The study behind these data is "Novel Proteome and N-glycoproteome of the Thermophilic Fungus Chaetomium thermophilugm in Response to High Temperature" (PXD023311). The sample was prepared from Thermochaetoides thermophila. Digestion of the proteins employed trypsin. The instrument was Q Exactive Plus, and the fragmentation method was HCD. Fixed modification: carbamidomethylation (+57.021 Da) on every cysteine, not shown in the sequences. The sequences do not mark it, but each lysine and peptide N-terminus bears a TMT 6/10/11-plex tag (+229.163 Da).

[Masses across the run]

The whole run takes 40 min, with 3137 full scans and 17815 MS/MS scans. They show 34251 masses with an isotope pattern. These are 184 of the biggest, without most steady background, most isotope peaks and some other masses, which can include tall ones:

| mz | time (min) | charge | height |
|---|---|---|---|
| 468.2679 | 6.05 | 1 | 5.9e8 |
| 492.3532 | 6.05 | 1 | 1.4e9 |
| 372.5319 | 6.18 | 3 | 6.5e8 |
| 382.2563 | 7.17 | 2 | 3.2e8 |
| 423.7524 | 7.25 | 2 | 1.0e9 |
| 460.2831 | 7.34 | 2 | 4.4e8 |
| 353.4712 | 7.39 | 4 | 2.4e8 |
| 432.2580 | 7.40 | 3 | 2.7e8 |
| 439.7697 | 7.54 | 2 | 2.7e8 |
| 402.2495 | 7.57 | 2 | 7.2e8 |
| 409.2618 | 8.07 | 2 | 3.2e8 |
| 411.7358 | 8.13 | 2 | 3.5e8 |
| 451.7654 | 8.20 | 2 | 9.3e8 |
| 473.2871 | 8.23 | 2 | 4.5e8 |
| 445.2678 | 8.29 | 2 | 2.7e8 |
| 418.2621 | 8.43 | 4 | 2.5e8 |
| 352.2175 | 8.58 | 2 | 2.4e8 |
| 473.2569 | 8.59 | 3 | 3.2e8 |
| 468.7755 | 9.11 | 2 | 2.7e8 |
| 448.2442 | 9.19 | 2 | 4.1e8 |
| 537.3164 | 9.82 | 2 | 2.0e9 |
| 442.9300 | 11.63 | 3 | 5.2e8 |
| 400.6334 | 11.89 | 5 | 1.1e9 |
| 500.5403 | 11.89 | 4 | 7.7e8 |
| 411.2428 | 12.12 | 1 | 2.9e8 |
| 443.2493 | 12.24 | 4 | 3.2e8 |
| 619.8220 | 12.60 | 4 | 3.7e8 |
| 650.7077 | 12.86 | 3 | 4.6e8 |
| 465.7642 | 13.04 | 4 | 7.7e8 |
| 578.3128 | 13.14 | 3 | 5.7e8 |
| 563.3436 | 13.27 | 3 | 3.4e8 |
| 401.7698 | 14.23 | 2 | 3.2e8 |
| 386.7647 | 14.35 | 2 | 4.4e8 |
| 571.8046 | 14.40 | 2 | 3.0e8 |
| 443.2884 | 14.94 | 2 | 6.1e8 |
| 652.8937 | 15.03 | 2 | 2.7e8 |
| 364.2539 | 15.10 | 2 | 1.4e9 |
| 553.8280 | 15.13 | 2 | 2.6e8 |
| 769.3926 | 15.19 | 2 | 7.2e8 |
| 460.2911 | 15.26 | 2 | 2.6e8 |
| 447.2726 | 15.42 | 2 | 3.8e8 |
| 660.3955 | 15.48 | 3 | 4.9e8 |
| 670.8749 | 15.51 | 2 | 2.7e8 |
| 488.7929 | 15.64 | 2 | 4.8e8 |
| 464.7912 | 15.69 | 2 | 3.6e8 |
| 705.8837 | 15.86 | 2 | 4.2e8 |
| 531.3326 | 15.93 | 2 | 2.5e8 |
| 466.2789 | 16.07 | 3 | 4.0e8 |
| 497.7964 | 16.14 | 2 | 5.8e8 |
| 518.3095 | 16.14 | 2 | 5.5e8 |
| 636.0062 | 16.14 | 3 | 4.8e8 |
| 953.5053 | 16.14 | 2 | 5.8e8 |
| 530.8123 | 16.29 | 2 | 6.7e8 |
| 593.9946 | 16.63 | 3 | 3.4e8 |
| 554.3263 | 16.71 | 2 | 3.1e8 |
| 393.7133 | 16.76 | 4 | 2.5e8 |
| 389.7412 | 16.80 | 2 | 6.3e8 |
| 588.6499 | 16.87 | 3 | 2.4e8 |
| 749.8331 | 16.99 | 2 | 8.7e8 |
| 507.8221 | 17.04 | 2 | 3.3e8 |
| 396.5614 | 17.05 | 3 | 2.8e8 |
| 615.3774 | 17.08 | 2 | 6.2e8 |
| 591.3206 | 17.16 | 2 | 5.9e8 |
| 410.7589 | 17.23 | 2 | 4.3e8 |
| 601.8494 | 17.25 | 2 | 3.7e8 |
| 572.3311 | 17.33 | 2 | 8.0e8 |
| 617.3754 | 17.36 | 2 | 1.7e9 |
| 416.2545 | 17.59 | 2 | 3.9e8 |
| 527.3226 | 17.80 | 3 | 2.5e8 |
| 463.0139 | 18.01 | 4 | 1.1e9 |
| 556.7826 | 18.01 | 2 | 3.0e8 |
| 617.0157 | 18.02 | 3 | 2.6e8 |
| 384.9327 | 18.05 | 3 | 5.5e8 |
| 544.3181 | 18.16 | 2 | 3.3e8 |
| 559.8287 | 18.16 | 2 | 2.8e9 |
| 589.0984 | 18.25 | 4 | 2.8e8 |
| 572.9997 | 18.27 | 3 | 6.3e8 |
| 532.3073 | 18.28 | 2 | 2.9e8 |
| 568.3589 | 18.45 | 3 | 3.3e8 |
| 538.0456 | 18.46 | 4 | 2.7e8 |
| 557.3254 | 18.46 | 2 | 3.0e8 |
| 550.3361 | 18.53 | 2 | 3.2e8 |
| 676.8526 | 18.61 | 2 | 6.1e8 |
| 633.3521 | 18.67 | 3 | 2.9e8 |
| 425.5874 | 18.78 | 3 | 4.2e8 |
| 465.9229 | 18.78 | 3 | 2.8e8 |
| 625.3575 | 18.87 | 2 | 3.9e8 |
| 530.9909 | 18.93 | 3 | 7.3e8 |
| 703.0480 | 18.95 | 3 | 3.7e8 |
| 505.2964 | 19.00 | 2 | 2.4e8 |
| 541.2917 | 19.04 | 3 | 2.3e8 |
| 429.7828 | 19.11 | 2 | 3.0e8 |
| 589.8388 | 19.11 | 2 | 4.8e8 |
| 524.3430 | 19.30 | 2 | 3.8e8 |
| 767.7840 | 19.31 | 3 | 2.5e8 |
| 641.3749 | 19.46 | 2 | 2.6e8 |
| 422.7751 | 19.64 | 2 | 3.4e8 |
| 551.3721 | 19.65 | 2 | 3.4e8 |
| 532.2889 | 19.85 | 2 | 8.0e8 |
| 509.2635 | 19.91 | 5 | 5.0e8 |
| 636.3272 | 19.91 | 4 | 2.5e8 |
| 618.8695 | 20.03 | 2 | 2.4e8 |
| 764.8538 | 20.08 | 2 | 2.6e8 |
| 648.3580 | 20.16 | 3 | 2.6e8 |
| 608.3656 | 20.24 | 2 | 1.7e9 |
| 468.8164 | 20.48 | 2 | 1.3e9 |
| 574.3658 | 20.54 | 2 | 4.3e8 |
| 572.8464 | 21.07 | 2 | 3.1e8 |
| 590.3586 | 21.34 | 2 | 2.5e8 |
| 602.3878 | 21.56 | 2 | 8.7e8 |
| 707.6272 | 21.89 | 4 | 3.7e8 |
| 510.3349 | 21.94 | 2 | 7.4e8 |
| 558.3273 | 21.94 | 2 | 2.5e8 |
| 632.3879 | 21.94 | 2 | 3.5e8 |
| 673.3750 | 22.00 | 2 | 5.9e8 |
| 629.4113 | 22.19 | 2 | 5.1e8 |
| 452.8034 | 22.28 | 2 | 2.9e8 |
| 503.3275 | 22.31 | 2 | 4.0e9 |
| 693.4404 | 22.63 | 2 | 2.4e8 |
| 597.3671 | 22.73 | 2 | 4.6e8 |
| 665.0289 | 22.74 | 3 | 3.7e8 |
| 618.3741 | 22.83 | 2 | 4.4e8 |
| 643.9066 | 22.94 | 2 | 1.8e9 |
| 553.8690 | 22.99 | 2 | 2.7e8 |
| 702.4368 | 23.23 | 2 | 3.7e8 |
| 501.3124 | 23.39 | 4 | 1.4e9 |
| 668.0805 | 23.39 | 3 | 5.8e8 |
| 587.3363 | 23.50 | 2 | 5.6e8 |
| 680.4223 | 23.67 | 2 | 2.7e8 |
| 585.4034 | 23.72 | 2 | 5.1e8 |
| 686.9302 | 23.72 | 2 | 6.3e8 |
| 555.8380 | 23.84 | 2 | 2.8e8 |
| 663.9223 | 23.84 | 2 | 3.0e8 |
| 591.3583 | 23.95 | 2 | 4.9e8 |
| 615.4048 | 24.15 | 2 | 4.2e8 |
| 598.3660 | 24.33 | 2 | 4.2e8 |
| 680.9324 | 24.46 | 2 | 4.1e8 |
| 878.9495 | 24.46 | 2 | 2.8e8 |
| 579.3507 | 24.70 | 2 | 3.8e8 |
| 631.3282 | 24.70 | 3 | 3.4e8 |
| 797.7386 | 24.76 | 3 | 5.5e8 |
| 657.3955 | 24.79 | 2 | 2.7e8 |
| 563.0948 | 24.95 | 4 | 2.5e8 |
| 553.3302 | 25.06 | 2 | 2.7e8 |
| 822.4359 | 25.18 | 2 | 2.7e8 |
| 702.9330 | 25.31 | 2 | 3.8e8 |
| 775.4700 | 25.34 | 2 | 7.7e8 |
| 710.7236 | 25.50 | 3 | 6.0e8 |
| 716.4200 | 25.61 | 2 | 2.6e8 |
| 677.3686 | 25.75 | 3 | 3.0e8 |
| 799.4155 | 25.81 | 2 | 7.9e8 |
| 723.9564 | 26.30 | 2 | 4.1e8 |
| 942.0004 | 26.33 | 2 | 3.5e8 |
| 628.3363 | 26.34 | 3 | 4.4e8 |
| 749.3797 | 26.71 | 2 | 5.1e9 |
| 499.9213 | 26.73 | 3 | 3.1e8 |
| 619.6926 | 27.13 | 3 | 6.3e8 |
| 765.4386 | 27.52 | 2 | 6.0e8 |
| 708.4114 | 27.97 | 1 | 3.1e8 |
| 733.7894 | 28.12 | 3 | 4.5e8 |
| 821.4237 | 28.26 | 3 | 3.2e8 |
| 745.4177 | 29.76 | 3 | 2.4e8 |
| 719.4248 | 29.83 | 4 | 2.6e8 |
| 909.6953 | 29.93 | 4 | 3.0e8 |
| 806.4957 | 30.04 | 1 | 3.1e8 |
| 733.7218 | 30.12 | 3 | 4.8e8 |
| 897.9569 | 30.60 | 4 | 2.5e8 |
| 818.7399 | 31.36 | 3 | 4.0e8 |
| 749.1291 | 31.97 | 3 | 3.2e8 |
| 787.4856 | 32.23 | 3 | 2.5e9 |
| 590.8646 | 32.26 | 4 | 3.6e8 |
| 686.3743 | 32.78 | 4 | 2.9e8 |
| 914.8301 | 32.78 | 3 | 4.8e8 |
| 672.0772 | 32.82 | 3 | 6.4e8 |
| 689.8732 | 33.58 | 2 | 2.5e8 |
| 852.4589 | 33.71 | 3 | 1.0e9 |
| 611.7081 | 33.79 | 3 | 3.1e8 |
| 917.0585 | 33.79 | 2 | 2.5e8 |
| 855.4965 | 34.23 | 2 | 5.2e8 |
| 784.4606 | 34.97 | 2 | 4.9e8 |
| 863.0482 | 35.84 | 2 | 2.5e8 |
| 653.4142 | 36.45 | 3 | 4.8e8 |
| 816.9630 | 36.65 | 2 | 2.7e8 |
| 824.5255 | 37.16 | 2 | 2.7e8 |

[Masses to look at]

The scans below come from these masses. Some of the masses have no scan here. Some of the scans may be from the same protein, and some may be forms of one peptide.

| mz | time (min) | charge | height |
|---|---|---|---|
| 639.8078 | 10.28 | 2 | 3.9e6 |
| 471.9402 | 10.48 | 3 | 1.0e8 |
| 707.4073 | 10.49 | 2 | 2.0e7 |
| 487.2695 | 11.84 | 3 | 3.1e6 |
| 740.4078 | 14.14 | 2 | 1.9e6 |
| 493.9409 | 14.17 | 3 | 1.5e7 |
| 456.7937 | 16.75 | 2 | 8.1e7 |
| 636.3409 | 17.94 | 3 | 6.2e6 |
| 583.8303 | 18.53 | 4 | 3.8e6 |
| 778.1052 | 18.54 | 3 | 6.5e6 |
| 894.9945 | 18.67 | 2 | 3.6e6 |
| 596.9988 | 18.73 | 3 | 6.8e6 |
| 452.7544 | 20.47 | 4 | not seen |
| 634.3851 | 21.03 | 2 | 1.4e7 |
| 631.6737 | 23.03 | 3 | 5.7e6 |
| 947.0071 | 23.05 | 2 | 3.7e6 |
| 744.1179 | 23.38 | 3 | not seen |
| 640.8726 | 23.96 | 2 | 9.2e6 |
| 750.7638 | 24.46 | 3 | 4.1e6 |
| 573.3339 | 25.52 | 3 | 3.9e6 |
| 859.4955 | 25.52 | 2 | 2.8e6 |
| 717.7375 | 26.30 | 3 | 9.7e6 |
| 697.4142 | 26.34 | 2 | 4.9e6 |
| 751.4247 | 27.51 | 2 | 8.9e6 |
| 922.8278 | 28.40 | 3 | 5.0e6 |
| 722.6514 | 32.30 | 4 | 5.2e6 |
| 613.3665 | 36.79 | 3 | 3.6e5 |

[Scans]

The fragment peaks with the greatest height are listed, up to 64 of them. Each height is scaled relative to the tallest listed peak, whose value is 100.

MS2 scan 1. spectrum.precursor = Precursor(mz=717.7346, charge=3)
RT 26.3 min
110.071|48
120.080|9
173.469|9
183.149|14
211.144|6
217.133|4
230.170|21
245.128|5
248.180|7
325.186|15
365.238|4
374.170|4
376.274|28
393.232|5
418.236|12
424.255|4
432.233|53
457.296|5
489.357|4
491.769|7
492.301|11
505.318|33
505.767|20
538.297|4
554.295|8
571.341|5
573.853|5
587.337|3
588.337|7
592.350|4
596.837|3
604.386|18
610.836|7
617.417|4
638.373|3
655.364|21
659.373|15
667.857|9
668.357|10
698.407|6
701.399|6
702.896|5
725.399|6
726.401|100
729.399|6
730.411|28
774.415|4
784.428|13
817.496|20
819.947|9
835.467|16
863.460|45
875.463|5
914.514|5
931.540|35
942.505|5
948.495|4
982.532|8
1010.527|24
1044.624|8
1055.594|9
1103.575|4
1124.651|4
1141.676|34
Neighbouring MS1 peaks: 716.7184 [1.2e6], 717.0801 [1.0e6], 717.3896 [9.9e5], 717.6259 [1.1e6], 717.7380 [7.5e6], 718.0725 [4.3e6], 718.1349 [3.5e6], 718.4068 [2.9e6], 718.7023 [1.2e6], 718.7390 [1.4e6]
Interpreted peaks: y1 at 376.274, y2 at 505.318, y3 at 604.386, y5 at 817.496, y6 at 931.540, y7 at 1044.624, y8 at 1141.676, y8(2+) at 571.341, b1 at 393.232, b2 at 492.301, b3 at 655.364, b4 at 726.401, b5 at 863.460, b5(2+) at 432.233, b6 at 1010.527, b6(2+) at 505.767, b7(2+) at 554.295, b8(2+) at 610.836, b9(2+) at 667.857, b11(2+) at 774.415, y4-NH3 at 701.399, y6-NH3 at 914.514, y8-NH3 at 1124.651, a1 at 365.238, a4 at 698.407, a5 at 835.467, a6 at 982.532, int. PI-CO at 183.149, int. PI at 211.144, int. FP-CO at 217.133, int. FP at 245.128, int. PIN at 325.186, int. PINV at 424.255, int. PINVN at 538.297, imm. H at 110.071, imm. F at 120.080, whole tag at 230.170, b9(2+) isotope at 668.357
Likeliest peptide: YVYAHFPINVNVEK
Confidence in the match: firm, 99%
Protein: 60S ribosomal protein l9-like protein (CTHT_0009740, G0S0E5, Chaetomium thermophilum)

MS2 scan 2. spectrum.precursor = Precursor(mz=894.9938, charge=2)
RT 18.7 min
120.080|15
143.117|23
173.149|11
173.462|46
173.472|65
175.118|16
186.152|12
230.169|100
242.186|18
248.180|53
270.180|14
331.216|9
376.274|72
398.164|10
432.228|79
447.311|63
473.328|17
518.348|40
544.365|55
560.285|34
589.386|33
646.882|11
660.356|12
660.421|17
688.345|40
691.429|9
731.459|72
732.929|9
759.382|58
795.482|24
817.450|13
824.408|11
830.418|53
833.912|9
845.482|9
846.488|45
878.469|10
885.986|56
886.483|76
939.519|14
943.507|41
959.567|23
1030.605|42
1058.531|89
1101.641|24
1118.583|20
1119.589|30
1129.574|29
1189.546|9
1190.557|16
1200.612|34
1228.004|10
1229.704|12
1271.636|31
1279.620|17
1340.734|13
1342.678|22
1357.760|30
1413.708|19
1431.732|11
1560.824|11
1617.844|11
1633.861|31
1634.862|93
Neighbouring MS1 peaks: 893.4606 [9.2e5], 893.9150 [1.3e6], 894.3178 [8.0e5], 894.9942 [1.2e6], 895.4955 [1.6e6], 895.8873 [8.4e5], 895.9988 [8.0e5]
Interpreted peaks: y1 at 376.274, y2 at 447.311, y3 at 518.348, y4 at 589.386, y5 at 660.421, y6 at 731.459, y7 at 846.488, y8 at 959.567, y9 at 1030.605, y10 at 1101.641, y11 at 1229.704, y12 at 1357.760, b2 at 432.228, b3 at 560.285, b4 at 688.345, b5 at 759.382, b6 at 830.418, b7 at 943.507, b8 at 1058.531, b9 at 1129.574, b10 at 1200.612, b11 at 1271.636, b12 at 1342.678, b13 at 1413.708, y12-NH3 at 1340.734, p-H2O(2+) at 885.986, p-NH3(2+) at 886.483, whole tag at 230.169
Likeliest peptide: SDQQAALDAAAAAK
Confidence in the match: firm, 99%
Protein: Triacylglycerol lipase-like protein (CTHT_0046750, G0S9Q7, Chaetomium thermophilum)

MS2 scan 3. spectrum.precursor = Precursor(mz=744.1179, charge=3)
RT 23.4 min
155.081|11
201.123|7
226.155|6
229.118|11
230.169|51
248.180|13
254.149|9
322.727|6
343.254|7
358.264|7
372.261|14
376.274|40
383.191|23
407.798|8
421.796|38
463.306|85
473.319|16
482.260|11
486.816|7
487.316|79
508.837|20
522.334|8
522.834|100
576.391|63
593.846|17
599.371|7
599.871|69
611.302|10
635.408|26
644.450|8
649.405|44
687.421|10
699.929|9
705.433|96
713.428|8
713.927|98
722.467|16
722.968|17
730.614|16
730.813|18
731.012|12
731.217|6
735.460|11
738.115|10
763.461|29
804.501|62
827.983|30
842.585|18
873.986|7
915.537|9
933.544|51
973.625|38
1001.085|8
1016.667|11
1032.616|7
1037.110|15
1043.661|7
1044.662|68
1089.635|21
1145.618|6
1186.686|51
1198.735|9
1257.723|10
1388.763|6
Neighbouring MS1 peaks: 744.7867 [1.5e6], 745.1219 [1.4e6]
Interpreted peaks: nothing assigned
Likeliest peptide: none found

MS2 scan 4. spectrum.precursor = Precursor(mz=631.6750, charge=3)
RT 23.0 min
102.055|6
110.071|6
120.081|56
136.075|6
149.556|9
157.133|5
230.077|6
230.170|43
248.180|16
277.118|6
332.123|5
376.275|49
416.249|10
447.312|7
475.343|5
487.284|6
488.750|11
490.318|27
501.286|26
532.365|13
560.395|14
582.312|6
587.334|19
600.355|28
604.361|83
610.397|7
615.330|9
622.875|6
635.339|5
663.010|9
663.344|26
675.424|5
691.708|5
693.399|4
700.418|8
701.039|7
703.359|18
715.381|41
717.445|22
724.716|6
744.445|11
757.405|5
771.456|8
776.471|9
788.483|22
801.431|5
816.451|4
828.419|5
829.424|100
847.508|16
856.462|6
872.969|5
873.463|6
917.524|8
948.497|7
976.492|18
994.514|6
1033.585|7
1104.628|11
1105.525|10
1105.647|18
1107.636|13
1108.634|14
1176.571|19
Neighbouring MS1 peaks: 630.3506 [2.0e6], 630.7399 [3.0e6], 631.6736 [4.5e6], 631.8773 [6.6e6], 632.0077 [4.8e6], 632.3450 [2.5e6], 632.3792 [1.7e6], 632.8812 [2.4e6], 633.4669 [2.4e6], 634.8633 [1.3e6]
Interpreted peaks: y1 at 376.275, y2 at 490.318, y3 at 604.361, y4 at 717.445, y5 at 788.483, y6 at 917.524, b3 at 501.286, b4 at 600.355, b5 at 715.381, b6 at 829.424, b7 at 976.492, b8 at 1105.525, b9 at 1176.571, y3-NH3 at 587.334, y4-NH3 at 700.418, y5-NH3 at 771.456, a6 at 801.431, a7 at 948.497, int. DN at 230.077, int. FE at 277.118, imm. E at 102.055, imm. F at 120.081, whole tag at 230.170
Likeliest peptide: VGDVDNFEAINNK
Confidence in the match: firm, 99%
Protein: 26S proteasome regulatory subunit-like protein (CTHT_0016490, G0S2A0, Chaetomium thermophilum)

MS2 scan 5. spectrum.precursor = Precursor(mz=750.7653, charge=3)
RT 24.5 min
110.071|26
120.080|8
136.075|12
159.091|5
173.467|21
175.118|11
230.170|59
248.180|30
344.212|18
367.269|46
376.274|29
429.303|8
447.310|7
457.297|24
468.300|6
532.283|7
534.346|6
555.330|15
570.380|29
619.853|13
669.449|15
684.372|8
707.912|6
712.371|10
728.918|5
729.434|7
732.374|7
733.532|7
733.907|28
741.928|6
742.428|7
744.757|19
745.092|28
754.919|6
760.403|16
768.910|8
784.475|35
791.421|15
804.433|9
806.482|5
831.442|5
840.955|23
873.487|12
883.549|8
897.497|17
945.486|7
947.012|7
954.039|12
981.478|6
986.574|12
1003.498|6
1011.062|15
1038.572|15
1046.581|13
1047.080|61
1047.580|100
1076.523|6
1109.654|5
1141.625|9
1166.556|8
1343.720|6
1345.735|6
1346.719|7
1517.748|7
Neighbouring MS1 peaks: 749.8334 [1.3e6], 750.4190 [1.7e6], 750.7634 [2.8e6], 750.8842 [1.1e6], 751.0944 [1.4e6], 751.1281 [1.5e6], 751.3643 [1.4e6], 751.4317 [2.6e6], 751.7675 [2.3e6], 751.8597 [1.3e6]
Interpreted peaks: y1 at 376.274, y2 at 733.532, y2(2+) at 367.269, y4(2+) at 468.300, y6 at 1109.654, y6(2+) at 555.330, y7(2+) at 619.853, y8(2+) at 684.372, y9(2+) at 733.907, y10(2+) at 791.421, y11(2+) at 840.955, y12(2+) at 897.497, y13(2+) at 954.039, b1 at 344.212, b2 at 457.297, b3 at 570.380, b4 at 669.449, b5 at 784.475, b6 at 883.549, b8 at 1141.625, b12 at 1517.748, a2 at 429.303, p-H2O(3+) at 744.757, p-NH3(3+) at 745.092, whole tag at 230.170
Likeliest peptide: NLIVDVEESSSDKK
Confidence in the match: firm, 99%
Protein: Tyrosine specific protein phosphatases domain-containing protein (CTHT_0011380, G0S0V5, Chaetomium thermophilum)

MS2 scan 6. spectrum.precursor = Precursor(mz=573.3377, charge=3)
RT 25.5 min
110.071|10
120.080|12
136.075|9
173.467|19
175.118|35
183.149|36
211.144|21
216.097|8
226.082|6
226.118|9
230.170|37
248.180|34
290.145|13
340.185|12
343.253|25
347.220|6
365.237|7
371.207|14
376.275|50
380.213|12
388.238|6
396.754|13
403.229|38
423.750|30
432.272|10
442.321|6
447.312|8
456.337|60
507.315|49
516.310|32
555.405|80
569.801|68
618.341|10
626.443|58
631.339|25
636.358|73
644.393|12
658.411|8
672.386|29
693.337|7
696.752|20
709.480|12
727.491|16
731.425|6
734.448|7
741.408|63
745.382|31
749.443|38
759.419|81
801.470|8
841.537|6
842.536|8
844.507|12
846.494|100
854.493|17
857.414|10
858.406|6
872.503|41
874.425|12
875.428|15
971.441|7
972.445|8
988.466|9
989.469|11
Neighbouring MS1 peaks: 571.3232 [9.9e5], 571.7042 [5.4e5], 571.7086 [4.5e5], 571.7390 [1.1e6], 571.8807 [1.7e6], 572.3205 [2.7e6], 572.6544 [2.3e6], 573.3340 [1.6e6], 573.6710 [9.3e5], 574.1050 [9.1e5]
Interpreted peaks: y1 at 376.275, y2 at 507.315, y3 at 636.358, y4 at 749.443, y5 at 846.494, y5(2+) at 423.750, b2 at 388.238, b5 at 672.386, b6 at 759.419, b7 at 872.503, y3-H2O at 618.341, y4-H2O at 731.425, b6-H2O at 741.408, b7-H2O at 854.493, a5 at 644.393, a7 at 844.507, int. PLE at 340.185, whole tag at 230.170
Likeliest peptide: SAQGVSLPLEMK
Confidence in the match: good, 90%
Protein: Uncharacterized protein (CTHT_0060570, G0SF26, Chaetomium thermophilum)
Probable second peptide in the scan: LIVATNENDILDR, 3+, precursor 572.32. Ions: y1 at 175.118, y2 at 290.145, y3 at 403.229, b2 at 456.337, y4 at 516.310, b3 at 555.405, b4 at 626.443, y5 at 631.339, b5 at 727.491, y6 at 745.382, b6 at 841.537, y7 at 874.425, y8 at 988.466

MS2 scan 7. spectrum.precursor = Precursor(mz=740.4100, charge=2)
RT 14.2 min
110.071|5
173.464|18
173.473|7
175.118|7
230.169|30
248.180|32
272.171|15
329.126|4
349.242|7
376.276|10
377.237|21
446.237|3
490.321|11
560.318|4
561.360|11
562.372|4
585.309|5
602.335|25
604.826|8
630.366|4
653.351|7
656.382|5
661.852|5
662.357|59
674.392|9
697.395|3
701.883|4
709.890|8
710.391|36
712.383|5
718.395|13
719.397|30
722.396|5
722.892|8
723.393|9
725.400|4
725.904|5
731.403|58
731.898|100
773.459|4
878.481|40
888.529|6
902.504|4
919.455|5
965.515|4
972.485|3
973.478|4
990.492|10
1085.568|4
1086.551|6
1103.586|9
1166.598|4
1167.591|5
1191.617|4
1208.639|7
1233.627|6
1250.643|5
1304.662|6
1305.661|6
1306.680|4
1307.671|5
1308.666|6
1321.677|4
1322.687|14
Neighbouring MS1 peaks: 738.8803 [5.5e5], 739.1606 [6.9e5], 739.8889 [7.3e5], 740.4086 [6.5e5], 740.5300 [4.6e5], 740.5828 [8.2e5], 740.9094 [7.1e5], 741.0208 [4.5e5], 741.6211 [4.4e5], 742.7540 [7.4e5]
Interpreted peaks: y1 at 175.118, y2 at 272.171, y5 at 602.335, y8 at 919.455, y9 at 990.492, y10 at 1103.586, b1 at 377.237, b2 at 490.321, b3 at 561.360, b6 at 878.481, b7 at 965.515, b9 at 1208.639, b9(2+) at 604.826, b10(2+) at 653.351, y5-NH3 at 585.309, y9-H2O at 972.485, y10-H2O at 1085.568, y10-NH3 at 1086.551, b9-NH3 at 1191.617, a1 at 349.242, p-H2O(2+) at 731.403, p-NH3(2+) at 731.898, whole tag at 230.169
Likeliest peptide: FLATTDSSRPR
Confidence in the match: firm, 99%
Protein: Leucine carboxyl methyltransferase 1 (CTHT_0034300, G0S661, Chaetomium thermophilum)

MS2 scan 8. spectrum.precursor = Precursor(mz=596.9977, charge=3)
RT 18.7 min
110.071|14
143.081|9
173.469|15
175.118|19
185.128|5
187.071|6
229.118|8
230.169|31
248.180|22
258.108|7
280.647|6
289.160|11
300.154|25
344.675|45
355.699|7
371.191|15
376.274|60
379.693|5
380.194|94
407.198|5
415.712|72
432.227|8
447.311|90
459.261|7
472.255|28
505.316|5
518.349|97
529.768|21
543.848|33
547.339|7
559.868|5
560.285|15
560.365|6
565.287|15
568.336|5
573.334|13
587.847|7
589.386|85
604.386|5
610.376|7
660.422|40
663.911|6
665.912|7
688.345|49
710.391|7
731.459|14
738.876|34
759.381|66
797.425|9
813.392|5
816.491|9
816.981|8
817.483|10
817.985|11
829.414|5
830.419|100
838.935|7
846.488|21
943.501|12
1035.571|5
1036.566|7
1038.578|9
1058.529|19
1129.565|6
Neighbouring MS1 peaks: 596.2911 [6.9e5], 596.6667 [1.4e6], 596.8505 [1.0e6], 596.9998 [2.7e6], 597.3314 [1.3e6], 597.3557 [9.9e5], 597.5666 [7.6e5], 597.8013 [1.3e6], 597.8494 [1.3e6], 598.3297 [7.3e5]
The same neutral mass as scan 2, at another charge and at about the same time. Recurring here: scan 2's b9, y1, y2, y3, y4, y5, y6 and y7.
Interpreted peaks: y1 at 376.274, y2 at 447.311, y3 at 518.349, y4 at 589.386, y5 at 660.422, y6 at 731.459, y7 at 846.488, b2 at 432.227, b3 at 560.285, b4 at 688.345, b5 at 759.381, b6 at 830.419, b7 at 943.501, b8 at 1058.529, b9 at 1129.565, b6-NH3 at 813.392, int. AA at 143.081, int. AL at 185.128, int. DA at 187.071, int. LD at 229.118, int. DAA at 258.108, int. ALD at 300.154, int. AALD at 371.191, whole tag at 230.169
Likeliest peptide: SDQQAALDAAAAAK
Confidence in the match: firm, 99%
Protein: Triacylglycerol lipase-like protein (CTHT_0046750, G0S9Q7, Chaetomium thermophilum)

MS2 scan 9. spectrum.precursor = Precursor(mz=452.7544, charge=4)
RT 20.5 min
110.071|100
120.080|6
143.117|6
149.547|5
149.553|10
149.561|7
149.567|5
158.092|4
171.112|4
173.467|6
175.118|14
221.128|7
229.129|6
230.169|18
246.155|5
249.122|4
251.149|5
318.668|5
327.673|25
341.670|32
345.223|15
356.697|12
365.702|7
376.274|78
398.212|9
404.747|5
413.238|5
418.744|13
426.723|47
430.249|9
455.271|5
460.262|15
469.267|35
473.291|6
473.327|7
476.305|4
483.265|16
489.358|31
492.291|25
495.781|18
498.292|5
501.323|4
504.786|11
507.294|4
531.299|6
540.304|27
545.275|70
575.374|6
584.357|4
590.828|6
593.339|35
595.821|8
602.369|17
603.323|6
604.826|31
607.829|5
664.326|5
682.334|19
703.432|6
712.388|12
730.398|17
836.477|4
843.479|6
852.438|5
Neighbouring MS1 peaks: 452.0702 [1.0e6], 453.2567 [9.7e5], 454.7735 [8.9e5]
Interpreted peaks: y1 at 175.118, y2 at 246.155, y3 at 345.223, y4 at 492.291, y5 at 593.339, y6 at 730.398, y6(2+) at 365.702, y7 at 843.479, y9(2+) at 507.294, b2 at 430.249, b3 at 545.275, b4 at 682.334, b4(2+) at 341.670, b5(2+) at 398.212, b6 at 852.438, b6(2+) at 426.723, b7(2+) at 483.265, y1-NH3 at 158.092, y2-NH3 at 229.129, y6-H2O at 712.388, y6-H2O(2+) at 356.697, y7-H2O(2+) at 413.238, y9-H2O(2+) at 498.292, b4-H2O at 664.326, int. LG-CO at 143.117, int. LG at 171.112, int. TF-CO at 221.128, int. TF at 249.122, int. HL at 251.149, imm. H at 110.071, imm. F at 120.080, whole tag at 230.169
Likeliest peptide: AEDHLGIIHTFVAR
Confidence in the match: firm, 99%
Protein: Uncharacterized protein (CTHT_0060570, G0SF26, Chaetomium thermophilum)

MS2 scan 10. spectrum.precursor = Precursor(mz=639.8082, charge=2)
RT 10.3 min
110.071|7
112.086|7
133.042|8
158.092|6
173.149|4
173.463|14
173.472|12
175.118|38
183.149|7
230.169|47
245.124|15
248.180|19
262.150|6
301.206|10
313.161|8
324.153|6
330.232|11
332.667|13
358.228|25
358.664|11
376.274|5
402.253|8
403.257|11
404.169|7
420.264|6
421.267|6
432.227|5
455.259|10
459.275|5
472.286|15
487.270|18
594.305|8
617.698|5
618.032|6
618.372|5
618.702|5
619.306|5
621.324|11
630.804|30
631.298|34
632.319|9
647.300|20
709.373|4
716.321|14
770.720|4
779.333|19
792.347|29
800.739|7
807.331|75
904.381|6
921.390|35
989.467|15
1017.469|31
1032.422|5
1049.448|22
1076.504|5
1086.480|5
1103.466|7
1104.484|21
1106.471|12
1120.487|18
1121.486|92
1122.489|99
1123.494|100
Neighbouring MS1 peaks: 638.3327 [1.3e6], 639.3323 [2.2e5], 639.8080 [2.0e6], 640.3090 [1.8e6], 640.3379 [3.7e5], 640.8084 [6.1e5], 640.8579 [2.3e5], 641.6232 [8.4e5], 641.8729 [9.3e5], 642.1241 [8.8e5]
Interpreted peaks: y1 at 175.118, y2 at 262.150, y4 at 472.286, y5 at 632.319, y6 at 792.347, y7 at 921.390, b1 at 358.228, b2 at 487.270, b3 at 647.300, b4 at 807.331, b5 at 904.381, b6 at 1017.469, y1-NH3 at 158.092, y2-NH3 at 245.124, y4-NH3 at 455.259, b7-H2O at 1086.480, a1 at 330.232, a2 at 459.275, a3 at 619.306, a4 at 779.333, a6 at 989.467, p-H2O(2+) at 630.804, p-NH3(2+) at 631.298, imm. R-NH3 at 112.086, imm. C(cam) at 133.042, whole tag at 230.169
Likeliest peptide: QECCPLSR
Confidence in the match: firm, 99%
Protein: Disintegrin and metalloproteinase domain-containing protein B (CTHT_0004400, G0RZW0, Chaetomium thermophilum)

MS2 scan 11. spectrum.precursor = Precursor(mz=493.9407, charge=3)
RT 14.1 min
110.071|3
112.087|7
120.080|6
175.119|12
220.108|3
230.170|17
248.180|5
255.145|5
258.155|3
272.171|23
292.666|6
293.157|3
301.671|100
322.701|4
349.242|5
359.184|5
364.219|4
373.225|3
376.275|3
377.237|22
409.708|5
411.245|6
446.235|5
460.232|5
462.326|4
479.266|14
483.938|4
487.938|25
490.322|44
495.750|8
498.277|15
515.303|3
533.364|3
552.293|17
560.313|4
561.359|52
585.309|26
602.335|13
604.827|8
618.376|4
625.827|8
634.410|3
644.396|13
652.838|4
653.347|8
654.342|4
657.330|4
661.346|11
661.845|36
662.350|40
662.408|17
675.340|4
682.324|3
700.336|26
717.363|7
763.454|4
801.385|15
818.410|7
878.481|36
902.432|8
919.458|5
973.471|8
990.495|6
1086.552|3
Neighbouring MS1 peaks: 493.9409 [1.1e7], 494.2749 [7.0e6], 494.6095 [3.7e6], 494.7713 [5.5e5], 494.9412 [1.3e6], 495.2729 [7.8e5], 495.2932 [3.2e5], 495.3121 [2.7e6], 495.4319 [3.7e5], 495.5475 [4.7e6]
The same neutral mass as scan 7, in a different charge state and at about the same time. The peaks in common include scan 7's b6, b9(2+), b10(2+), y1, y2, y5, y8 and y9.
Interpreted peaks: y1 at 175.119, y2 at 272.171, y4 at 515.303, y4(2+) at 258.155, y5 at 602.335, y5(2+) at 301.671, y6 at 717.363, y6(2+) at 359.184, y7 at 818.410, y7(2+) at 409.708, y8 at 919.458, y8(2+) at 460.232, y9 at 990.495, y9(2+) at 495.750, y10(2+) at 552.293, b1 at 377.237, b2 at 490.322, b3 at 561.359, b4 at 662.408, b5 at 763.454, b6 at 878.481, b9(2+) at 604.827, b10(2+) at 653.347, y2-NH3 at 255.145, y3-NH3 at 411.245, y4-NH3 at 498.277, y5-NH3 at 585.309, y5-H2O(2+) at 292.666, y5-NH3(2+) at 293.157, y6-NH3 at 700.336, y7-NH3 at 801.385, y8-NH3 at 902.432, y9-NH3 at 973.471, y10-NH3 at 1086.552, b4-H2O at 644.396, a1 at 349.242, a2 at 462.326, a3 at 533.364, a4 at 634.410, p-H2O(3+) at 487.938, imm. R-NH3 at 112.087, imm. F at 120.080, whole tag at 230.170
Likeliest peptide: FLATTDSSRPR
Confidence in the match: firm, 99%
Protein: Leucine carboxyl methyltransferase 1 (CTHT_0034300, G0S661, Chaetomium thermophilum)

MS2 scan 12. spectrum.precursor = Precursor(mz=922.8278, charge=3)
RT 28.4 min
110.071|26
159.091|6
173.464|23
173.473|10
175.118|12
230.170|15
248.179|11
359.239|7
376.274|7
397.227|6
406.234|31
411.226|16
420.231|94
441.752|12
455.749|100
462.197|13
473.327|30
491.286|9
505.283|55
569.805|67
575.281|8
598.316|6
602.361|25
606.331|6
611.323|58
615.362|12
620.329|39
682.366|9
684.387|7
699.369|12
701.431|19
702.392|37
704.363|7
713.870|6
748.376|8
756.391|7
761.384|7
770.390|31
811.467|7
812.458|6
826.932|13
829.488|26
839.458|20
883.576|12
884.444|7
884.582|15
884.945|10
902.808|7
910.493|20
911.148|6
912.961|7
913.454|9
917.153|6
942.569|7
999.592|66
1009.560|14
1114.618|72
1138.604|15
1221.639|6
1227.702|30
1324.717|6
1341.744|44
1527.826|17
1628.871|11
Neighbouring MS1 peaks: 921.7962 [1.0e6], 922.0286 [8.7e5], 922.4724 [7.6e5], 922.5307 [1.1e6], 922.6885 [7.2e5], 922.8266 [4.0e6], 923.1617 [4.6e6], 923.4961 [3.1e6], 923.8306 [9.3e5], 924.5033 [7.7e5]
Interpreted peaks: y1 at 175.118, y3 at 359.239, y6 at 602.361, y7 at 701.431, y8 at 829.488, y9 at 942.569, y10 at 999.592, y11 at 1114.618, y12 at 1227.702, y13 at 1341.744, y14 at 1527.826, y15 at 1628.871, b5 at 615.362, b6 at 702.392, b7 at 839.458, b7(2+) at 420.231, b8 at 910.493, b8(2+) at 455.749, b9 at 1009.560, b9(2+) at 505.283, b10 at 1138.604, b10(2+) at 569.805, b11(2+) at 620.329, b13(2+) at 770.390, b14(2+) at 826.932, b15(2+) at 884.444, b16(2+) at 912.961, y8-NH3 at 812.458, y13-NH3 at 1324.717, b6-H2O at 684.387, b7-H2O(2+) at 411.226, b11-H2O at 1221.639, b11-H2O(2+) at 611.323, b12-H2O(2+) at 704.363, b13-H2O(2+) at 761.384, p-NH3(3+) at 917.153, imm. H at 110.071, imm. W at 159.091, whole tag at 230.170, b15(2+) isotope at 884.945
Likeliest peptide: VTGAGSHAVETWNIDGLQVGSVIAR
Confidence in the match: firm, 99%
Protein: Parallel beta-helix repeat-containing protein (CTHT_0045440, G0S9D4, Chaetomium thermophilum)

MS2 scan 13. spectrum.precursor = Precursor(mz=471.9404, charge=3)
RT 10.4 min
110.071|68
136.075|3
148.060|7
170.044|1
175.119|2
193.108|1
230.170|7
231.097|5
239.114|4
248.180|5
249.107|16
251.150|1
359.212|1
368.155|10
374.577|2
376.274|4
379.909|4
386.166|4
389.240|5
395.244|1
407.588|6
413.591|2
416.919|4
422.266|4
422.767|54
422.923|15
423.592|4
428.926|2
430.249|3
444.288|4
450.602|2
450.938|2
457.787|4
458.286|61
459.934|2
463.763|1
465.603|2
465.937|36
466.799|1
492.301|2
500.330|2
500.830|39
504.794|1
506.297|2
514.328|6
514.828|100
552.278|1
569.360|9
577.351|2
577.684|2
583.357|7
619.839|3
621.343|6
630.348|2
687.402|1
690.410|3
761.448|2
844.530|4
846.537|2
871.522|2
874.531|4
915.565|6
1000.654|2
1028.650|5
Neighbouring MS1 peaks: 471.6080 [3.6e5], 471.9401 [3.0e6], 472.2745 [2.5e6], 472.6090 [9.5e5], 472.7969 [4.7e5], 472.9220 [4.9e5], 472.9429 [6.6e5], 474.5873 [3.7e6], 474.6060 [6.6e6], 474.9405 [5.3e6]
Interpreted peaks: y1 at 148.060, y2 at 249.107, y3 at 386.166, b4 at 844.530, b4(2+) at 422.767, b5 at 915.565, b5(2+) at 458.286, b6 at 1028.650, b6(2+) at 514.828, b7(2+) at 583.357, y2-H2O at 231.097, y3-H2O at 368.155, y5-H2O at 552.278, a6 at 1000.654, p-H2O(3+) at 465.937, int. HT at 239.114, int. LH at 251.150, imm. H at 110.071, whole tag at 230.170
Likeliest peptide: AKADALHTE
Confidence in the match: firm, 99%
Protein: Protein YOP1 (CTHT_0028320, G0S7J1, Chaetomium thermophilum)

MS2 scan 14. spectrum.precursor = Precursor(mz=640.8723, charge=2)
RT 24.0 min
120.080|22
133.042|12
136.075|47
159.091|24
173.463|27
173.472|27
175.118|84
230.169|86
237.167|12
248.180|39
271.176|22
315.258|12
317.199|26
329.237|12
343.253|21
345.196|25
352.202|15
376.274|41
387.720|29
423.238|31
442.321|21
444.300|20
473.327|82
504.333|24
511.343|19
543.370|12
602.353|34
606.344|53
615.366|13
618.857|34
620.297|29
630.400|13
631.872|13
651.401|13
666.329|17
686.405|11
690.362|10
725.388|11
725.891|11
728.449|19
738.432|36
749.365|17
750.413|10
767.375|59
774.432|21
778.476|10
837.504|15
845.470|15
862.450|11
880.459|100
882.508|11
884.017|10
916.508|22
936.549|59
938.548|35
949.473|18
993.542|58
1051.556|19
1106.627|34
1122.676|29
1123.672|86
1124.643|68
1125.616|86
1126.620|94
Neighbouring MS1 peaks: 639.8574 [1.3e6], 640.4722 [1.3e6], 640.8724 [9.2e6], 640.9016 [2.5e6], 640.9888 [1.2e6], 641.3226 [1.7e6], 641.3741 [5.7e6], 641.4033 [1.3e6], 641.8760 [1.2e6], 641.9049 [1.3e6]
Interpreted peaks: y1 at 175.118, y6 at 778.476, y8 at 936.549, b1 at 345.196, b4 at 666.329, b5 at 767.375, b6 at 880.459, b7 at 993.542, b8 at 1106.627, y2-NH3 at 271.176, b5-H2O at 749.365, b6-H2O at 862.450, a1 at 317.199, p-H2O(2+) at 631.872, imm. Y at 136.075, whole tag at 230.169
Likeliest peptide: DGTYTLILR
Confidence in the match: firm, 99%
Protein: 26S proteasome regulatory subunit-like protein (CTHT_0016490, G0S2A0, Chaetomium thermophilum)

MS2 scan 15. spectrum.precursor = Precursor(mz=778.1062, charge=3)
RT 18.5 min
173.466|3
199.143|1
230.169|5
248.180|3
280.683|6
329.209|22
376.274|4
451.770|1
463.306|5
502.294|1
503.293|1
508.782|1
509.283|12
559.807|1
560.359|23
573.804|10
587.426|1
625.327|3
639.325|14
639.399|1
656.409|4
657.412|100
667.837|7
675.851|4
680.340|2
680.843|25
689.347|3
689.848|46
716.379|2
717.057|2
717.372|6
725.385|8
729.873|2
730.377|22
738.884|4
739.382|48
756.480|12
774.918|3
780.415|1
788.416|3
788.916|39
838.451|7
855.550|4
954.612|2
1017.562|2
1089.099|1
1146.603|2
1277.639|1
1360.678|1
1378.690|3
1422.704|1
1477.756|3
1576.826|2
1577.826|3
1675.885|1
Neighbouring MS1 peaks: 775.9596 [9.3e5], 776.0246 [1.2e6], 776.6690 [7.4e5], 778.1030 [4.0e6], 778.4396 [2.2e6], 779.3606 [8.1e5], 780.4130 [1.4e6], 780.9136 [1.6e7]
Interpreted peaks: y1 at 376.274, y2 at 463.306, y3 at 560.359, y3(2+) at 280.683, y4 at 657.412, y4(2+) at 329.209, y5 at 756.480, y6 at 855.550, y7 at 954.612, y12(2+) at 780.415, b1 at 587.426, b4(2+) at 451.770, b5 at 1017.562, b5(2+) at 509.283, b6 at 1146.603, b6(2+) at 573.804, b7 at 1277.639, b7(2+) at 639.325, b8 at 1378.690, b8(2+) at 689.848, b9 at 1477.756, b9(2+) at 739.382, b10 at 1576.826, b10(2+) at 788.916, b11 at 1675.885, b11(2+) at 838.451, y4-H2O at 639.399, b8-H2O at 1360.678, b8-H2O(2+) at 680.843, b9-H2O(2+) at 730.377, int. VV at 199.143, whole tag at 230.169, b10 isotope at 1577.826
Likeliest peptide: KEGEDEMTVVVPPSK
Confidence in the match: firm, 99%
Protein: 26S proteasome regulatory subunit-like protein (CTHT_0016490, G0S2A0, Chaetomium thermophilum)

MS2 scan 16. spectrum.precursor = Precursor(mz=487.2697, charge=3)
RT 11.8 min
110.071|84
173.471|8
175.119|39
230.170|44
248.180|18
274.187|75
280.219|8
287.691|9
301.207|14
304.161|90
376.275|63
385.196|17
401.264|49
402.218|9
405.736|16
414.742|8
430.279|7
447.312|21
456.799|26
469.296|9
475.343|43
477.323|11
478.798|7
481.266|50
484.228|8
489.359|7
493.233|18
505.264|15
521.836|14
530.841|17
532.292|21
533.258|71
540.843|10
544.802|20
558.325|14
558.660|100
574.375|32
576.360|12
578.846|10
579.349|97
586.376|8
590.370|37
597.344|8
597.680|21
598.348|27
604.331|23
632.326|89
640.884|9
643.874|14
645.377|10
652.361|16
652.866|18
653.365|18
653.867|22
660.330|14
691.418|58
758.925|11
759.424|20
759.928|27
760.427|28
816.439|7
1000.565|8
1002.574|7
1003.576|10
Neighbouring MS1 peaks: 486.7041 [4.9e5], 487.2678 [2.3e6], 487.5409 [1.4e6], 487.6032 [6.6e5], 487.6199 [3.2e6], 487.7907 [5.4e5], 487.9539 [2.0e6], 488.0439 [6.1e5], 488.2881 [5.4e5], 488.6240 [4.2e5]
Interpreted peaks: y1 at 376.275, y2 at 475.343, y3 at 590.370, y4 at 691.418, y5(2+) at 414.742, b2 at 402.218, b3 at 533.258, b4 at 632.326, b5(2+) at 385.196, b7(2+) at 493.233, y5-H2O(2+) at 405.736, b7-H2O(2+) at 484.228, a3 at 505.264, a4 at 604.331, p-H2O(3+) at 481.266, imm. H at 110.071, whole tag at 230.170
Likeliest peptide: DGMVHTDVK
Confidence in the match: firm, 99%
Protein: non-specific serine/threonine protein kinase (CTHT_0070000, G0SHH1, Chaetomium thermophilum)
Probable second peptide in the scan: ASSGINGAPTK, 3+, precursor 487.62. Ions: y2 at 477.323, b4 at 532.292, y3 at 574.375, b5 at 645.377, b7 at 816.439

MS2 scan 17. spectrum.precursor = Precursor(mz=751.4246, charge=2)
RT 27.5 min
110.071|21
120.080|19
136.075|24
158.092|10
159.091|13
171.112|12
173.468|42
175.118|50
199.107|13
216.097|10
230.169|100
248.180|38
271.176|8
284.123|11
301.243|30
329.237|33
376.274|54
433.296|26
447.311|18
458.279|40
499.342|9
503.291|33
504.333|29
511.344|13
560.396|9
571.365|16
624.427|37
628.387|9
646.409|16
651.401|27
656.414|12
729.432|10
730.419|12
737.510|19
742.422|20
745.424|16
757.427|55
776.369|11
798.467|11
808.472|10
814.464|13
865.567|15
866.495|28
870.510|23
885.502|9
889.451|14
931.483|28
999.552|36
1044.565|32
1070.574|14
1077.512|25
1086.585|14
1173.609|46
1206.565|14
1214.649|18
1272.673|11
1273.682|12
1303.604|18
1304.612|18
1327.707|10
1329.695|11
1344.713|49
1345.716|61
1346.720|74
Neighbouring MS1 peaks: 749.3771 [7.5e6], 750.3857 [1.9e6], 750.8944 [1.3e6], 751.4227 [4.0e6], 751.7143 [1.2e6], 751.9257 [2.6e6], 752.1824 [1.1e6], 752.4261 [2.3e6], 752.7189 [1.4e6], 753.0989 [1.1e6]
Interpreted peaks: y1 at 175.118, y4 at 503.291, y6 at 745.424, y8 at 931.483, y9 at 1044.565, y10 at 1173.609, b1 at 329.237, b2 at 458.279, b3 at 571.365, b4 at 628.387, b5 at 757.427, b6 at 870.510, b7 at 999.552, b8 at 1086.585, b9 at 1214.649, y1-NH3 at 158.092, y2-NH3 at 271.176, a1 at 301.243, a5 at 729.432, p-H2O(2+) at 742.422, whole tag at 230.169
Likeliest peptide: VELGEIESQLR
Confidence in the match: firm, 99%
Protein: Synthetase-like protein (CTHT_0039770, G0S4D3, Chaetomium thermophilum)

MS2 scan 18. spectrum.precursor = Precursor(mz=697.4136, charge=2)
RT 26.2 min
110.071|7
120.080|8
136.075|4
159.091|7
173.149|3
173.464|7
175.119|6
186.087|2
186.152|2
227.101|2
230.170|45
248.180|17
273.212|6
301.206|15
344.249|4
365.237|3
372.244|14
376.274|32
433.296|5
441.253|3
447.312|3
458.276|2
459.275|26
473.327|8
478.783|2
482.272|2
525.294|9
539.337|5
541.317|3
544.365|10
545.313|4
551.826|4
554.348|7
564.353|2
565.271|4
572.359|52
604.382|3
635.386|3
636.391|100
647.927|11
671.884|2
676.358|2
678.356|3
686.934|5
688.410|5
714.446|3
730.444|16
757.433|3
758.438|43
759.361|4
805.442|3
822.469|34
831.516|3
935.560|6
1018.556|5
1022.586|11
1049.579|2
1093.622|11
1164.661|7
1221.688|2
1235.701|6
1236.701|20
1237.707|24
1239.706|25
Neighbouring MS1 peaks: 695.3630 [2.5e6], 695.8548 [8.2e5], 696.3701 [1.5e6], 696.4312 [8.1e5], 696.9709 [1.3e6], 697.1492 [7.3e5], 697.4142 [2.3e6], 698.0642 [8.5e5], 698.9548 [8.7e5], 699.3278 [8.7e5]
Interpreted peaks: y1 at 376.274, y2 at 539.337, y3 at 636.391, y4 at 822.469, y5 at 935.560, y6 at 1022.586, y7 at 1093.622, b1 at 301.206, b2 at 372.244, b3 at 459.275, b4 at 572.359, b5 at 758.438, b7 at 1018.556, y4-NH3 at 805.442, b4-H2O at 554.348, a1 at 273.212, a2 at 344.249, a4 at 544.365, a5 at 730.444, p-H2O(2+) at 688.410, imm. Y at 136.075, imm. W at 159.091, whole tag at 230.170
Likeliest peptide: AASLWPYK
Confidence in the match: firm, 99%
Protein: FAD dependent oxidoreductase domain-containing protein (CTHT_0051260, G0SDC2, Chaetomium thermophilum)

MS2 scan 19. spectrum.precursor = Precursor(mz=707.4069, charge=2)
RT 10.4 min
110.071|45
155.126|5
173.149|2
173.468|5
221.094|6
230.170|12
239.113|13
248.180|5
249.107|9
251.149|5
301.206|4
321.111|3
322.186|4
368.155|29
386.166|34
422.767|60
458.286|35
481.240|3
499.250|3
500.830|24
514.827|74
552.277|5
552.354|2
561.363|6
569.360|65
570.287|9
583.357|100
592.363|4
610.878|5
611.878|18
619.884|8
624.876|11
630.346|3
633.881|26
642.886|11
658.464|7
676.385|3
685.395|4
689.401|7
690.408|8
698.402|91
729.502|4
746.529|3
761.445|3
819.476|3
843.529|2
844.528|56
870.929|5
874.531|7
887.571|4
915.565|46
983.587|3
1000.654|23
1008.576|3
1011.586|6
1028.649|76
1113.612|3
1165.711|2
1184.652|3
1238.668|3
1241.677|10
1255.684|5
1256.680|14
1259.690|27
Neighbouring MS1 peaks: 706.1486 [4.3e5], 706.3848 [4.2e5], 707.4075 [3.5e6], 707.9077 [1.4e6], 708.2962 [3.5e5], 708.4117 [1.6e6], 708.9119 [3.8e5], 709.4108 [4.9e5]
Same neutral mass as scan 13, at another charge and at about the same time. Recurring here: scan 13's b4(2+), b5, b5(2+), b6, b6(2+), b7(2+), y2 and y3.
Interpreted peaks: y2 at 249.107, y3 at 386.166, y4 at 499.250, y5 at 570.287, y8 at 1113.612, b1 at 301.206, b2 at 658.464, b3 at 729.502, b4 at 844.528, b4(2+) at 422.767, b5 at 915.565, b5(2+) at 458.286, b6 at 1028.649, b6(2+) at 514.827, b7 at 1165.711, b7(2+) at 583.357, b8(2+) at 633.881, y3-H2O at 368.155, y4-H2O at 481.240, y5-H2O at 552.277, b8-H2O(2+) at 624.876, a5 at 887.571, a6 at 1000.654, p-H2O(2+) at 698.402, int. HT at 239.113, int. LH at 251.149, int. ALH at 322.186, imm. H at 110.071, whole tag at 230.170
Likeliest peptide: AKADALHTE
Confidence in the match: firm, 99%
Protein: Protein YOP1 (CTHT_0028320, G0S7J1, Chaetomium thermophilum)

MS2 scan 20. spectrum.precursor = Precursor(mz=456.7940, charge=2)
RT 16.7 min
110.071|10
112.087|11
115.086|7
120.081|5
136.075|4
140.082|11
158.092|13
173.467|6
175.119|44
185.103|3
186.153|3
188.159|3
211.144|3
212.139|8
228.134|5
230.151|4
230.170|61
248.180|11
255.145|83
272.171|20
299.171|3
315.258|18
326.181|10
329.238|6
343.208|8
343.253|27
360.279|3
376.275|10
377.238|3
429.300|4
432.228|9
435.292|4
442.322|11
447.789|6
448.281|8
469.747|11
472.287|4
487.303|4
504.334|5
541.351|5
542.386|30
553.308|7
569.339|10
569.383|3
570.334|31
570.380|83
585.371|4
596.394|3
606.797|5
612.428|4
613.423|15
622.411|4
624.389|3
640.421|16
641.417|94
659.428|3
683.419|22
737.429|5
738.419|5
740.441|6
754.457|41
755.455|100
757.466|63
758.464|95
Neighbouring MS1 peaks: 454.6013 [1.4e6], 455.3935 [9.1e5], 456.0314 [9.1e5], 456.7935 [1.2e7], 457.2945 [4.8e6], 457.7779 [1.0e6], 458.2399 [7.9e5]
Interpreted peaks: nothing assigned
Likeliest peptide: no peptide assigned

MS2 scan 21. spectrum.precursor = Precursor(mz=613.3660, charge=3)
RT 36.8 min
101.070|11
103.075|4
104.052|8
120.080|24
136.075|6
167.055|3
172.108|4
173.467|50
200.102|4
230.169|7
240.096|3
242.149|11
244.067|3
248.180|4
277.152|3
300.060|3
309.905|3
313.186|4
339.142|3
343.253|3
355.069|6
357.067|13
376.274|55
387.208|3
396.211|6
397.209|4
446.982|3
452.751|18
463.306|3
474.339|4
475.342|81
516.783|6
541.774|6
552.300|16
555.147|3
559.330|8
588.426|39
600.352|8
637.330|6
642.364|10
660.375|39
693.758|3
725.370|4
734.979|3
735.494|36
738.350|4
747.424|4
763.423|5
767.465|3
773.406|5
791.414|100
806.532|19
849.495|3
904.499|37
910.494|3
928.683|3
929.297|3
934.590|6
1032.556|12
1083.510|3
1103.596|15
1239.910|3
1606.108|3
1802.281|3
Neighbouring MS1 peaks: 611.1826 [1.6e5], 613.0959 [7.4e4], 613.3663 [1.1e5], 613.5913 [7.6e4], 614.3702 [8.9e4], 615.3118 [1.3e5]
Interpreted peaks: y1 at 376.274, y2 at 475.342, y3 at 588.426, y4 at 735.494, y5 at 806.532, y6 at 934.590, b3 at 559.330, b4 at 660.375, b5 at 791.414, b6 at 904.499, b7 at 1032.556, b8 at 1103.596, b4-H2O at 642.364, b5-H2O at 773.406, a5 at 763.423, int. QA-CO at 172.108, int. QA at 200.102, int. IQ at 242.149, int. IQA at 313.186, imm. Q at 101.070, imm. M at 104.052, imm. F at 120.080, whole tag at 230.169
Likeliest peptide: TVETMIQAFLVK
Confidence in the match: firm, 99%
Protein: Rad60/SUMO-like domain-containing protein (CTHT_0030530, G0S3T1, Chaetomium thermophilum)

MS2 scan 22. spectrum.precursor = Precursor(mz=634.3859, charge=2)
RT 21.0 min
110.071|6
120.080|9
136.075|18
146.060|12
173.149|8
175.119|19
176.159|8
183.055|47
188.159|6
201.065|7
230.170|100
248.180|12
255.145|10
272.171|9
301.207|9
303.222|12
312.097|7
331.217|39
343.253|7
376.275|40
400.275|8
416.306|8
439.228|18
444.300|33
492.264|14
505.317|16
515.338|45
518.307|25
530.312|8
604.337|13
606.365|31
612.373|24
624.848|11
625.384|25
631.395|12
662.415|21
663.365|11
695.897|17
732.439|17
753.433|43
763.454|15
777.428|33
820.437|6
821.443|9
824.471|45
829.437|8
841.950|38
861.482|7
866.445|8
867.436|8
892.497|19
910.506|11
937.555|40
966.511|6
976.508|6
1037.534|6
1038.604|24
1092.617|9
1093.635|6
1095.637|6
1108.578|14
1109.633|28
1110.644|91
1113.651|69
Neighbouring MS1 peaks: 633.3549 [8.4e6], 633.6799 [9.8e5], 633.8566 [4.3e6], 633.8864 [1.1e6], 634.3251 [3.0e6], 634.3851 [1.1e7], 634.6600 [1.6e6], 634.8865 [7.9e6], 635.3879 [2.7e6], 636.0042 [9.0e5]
Interpreted peaks: y1 at 376.275, y2 at 505.317, y3 at 606.365, y4 at 753.433, y5 at 824.471, y6 at 937.555, b1 at 331.217, b2 at 444.300, b3 at 515.338, b5 at 763.454, b6 at 892.497, a1 at 303.222, a2 at 416.306, p-H2O(2+) at 625.384, imm. F at 120.080, whole tag at 230.170
Likeliest peptide: TLAFTEK
Confidence in the match: firm, 99%
Protein: Uncharacterized protein (CTHT_0074150, G0SI16, Chaetomium thermophilum)

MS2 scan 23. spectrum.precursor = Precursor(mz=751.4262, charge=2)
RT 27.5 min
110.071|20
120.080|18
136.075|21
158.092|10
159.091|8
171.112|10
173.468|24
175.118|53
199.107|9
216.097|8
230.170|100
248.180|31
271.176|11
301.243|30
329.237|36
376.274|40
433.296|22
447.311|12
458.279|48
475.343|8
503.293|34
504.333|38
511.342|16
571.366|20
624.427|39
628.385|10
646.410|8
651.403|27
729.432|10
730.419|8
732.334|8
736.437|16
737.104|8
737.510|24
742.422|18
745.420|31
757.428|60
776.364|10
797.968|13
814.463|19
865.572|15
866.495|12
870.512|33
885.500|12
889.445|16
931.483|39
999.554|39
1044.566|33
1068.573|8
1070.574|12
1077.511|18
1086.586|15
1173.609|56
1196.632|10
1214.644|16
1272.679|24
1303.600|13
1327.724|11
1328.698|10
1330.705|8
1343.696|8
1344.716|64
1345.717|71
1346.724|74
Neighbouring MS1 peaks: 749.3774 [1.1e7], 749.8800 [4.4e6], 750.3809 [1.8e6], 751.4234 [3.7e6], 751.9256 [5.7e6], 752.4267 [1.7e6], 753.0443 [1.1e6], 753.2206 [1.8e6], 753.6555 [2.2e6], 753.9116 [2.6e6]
Same precursor as scan 17 and at about the same time. The peaks in common include that scan's b8, b9, y1, y4, y6, y8, y9 and y10.
Interpreted peaks: y1 at 175.118, y4 at 503.293, y6 at 745.420, y8 at 931.483, y9 at 1044.566, y10 at 1173.609, b1 at 329.237, b2 at 458.279, b3 at 571.366, b4 at 628.385, b5 at 757.428, b6 at 870.512, b7 at 999.554, b8 at 1086.586, b9 at 1214.644, b10 at 1327.724, y1-NH3 at 158.092, y2-NH3 at 271.176, b8-H2O at 1068.573, b9-H2O at 1196.632, a1 at 301.243, a5 at 729.432, p-H2O(2+) at 742.422, int. LG at 171.112, int. SQ at 216.097, whole tag at 230.170
Likeliest peptide: VELGEIESQLR
Confidence in the match: firm, 99%
Protein: Synthetase-like protein (CTHT_0039770, G0S4D3, Chaetomium thermophilum)

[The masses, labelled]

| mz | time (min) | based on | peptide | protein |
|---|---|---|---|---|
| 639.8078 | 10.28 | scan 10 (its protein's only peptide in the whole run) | QECCPLSR | Disintegrin and metalloproteinase domain-containing protein B (G0RZW0) (rests on one peptide) |
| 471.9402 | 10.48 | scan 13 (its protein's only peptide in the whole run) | AKADALHTE | Protein YOP1 (G0S7J1) (rests on one peptide) |
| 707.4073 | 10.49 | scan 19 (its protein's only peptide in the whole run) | AKADALHTE | Protein YOP1 (G0S7J1) (rests on one peptide) |
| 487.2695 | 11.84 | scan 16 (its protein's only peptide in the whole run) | DGMVHTDVK | non-specific serine/threonine protein kinase (G0SHH1) (rests on one peptide) |
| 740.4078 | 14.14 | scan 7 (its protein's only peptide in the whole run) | FLATTDSSRPR | Leucine carboxyl methyltransferase 1 (G0S661) (rests on one peptide) |
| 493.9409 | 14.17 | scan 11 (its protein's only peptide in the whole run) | FLATTDSSRPR | Leucine carboxyl methyltransferase 1 (G0S661) (rests on one peptide) |
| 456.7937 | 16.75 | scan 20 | unlabelled | - |
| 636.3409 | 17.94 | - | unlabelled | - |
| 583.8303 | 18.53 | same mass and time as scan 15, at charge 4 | KEGEDEMTVVVPPSK | 26S proteasome regulatory subunit-like protein (G0S2A0) |
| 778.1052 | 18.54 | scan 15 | KEGEDEMTVVVPPSK | 26S proteasome regulatory subunit-like protein (G0S2A0) |
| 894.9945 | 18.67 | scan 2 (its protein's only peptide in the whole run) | SDQQAALDAAAAAK | Triacylglycerol lipase-like protein (G0S9Q7) (rests on one peptide) |
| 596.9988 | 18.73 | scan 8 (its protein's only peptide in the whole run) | SDQQAALDAAAAAK | Triacylglycerol lipase-like protein (G0S9Q7) (rests on one peptide) |
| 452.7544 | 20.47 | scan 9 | AEDHLGIIHTFVAR | Uncharacterized protein (G0SF26) |
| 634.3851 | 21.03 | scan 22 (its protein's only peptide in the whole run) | TLAFTEK | Uncharacterized protein (G0SI16) (rests on one peptide) |
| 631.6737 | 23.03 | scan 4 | VGDVDNFEAINNK | 26S proteasome regulatory subunit-like protein (G0S2A0) |
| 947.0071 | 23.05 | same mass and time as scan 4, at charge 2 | VGDVDNFEAINNK | 26S proteasome regulatory subunit-like protein (G0S2A0) |
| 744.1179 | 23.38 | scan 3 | unlabelled | - |
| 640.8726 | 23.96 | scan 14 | DGTYTLILR | 26S proteasome regulatory subunit-like protein (G0S2A0) |
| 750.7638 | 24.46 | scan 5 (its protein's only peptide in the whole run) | NLIVDVEESSSDKK | Tyrosine specific protein phosphatases domain-containing protein (G0S0V5) (rests on one peptide) |
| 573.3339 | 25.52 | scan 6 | SAQGVSLPLEMK | Uncharacterized protein (G0SF26) |
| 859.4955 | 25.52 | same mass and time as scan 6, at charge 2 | SAQGVSLPLEMK | Uncharacterized protein (G0SF26) |
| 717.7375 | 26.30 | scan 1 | YVYAHFPINVNVEK | 60S ribosomal protein l9-like protein (G0S0E5) |
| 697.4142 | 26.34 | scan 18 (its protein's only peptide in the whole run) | AASLWPYK | FAD dependent oxidoreductase domain-containing protein (G0SDC2) (rests on one peptide) |
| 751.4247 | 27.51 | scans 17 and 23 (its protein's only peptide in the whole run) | VELGEIESQLR | Synthetase-like protein (G0S4D3) (rests on one peptide) |
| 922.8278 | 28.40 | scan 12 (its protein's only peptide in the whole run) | VTGAGSHAVETWNIDGLQVGSVIAR | Parallel beta-helix repeat-containing protein (G0S9D4) (rests on one peptide) |
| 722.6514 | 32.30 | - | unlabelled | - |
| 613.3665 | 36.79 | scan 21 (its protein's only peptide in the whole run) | TVETMIQAFLVK | Rad60/SUMO-like domain-containing protein (G0S3T1) (rests on one peptide) |

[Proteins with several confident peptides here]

- Scans 4, 14 and 15: 3 peptides of 26S proteasome regulatory subunit-like protein (CTHT_0016490, G0S2A0, Chaetomium thermophilum). These scans cover residues 32-46, 404-416 and 424-432 of its 574 residues.
- Scans 6 and 9: 2 peptides of Uncharacterized protein (CTHT_0060570, G0SF26, Chaetomium thermophilum). These scans cover residues 346-357 and 495-508 of its 642 residues.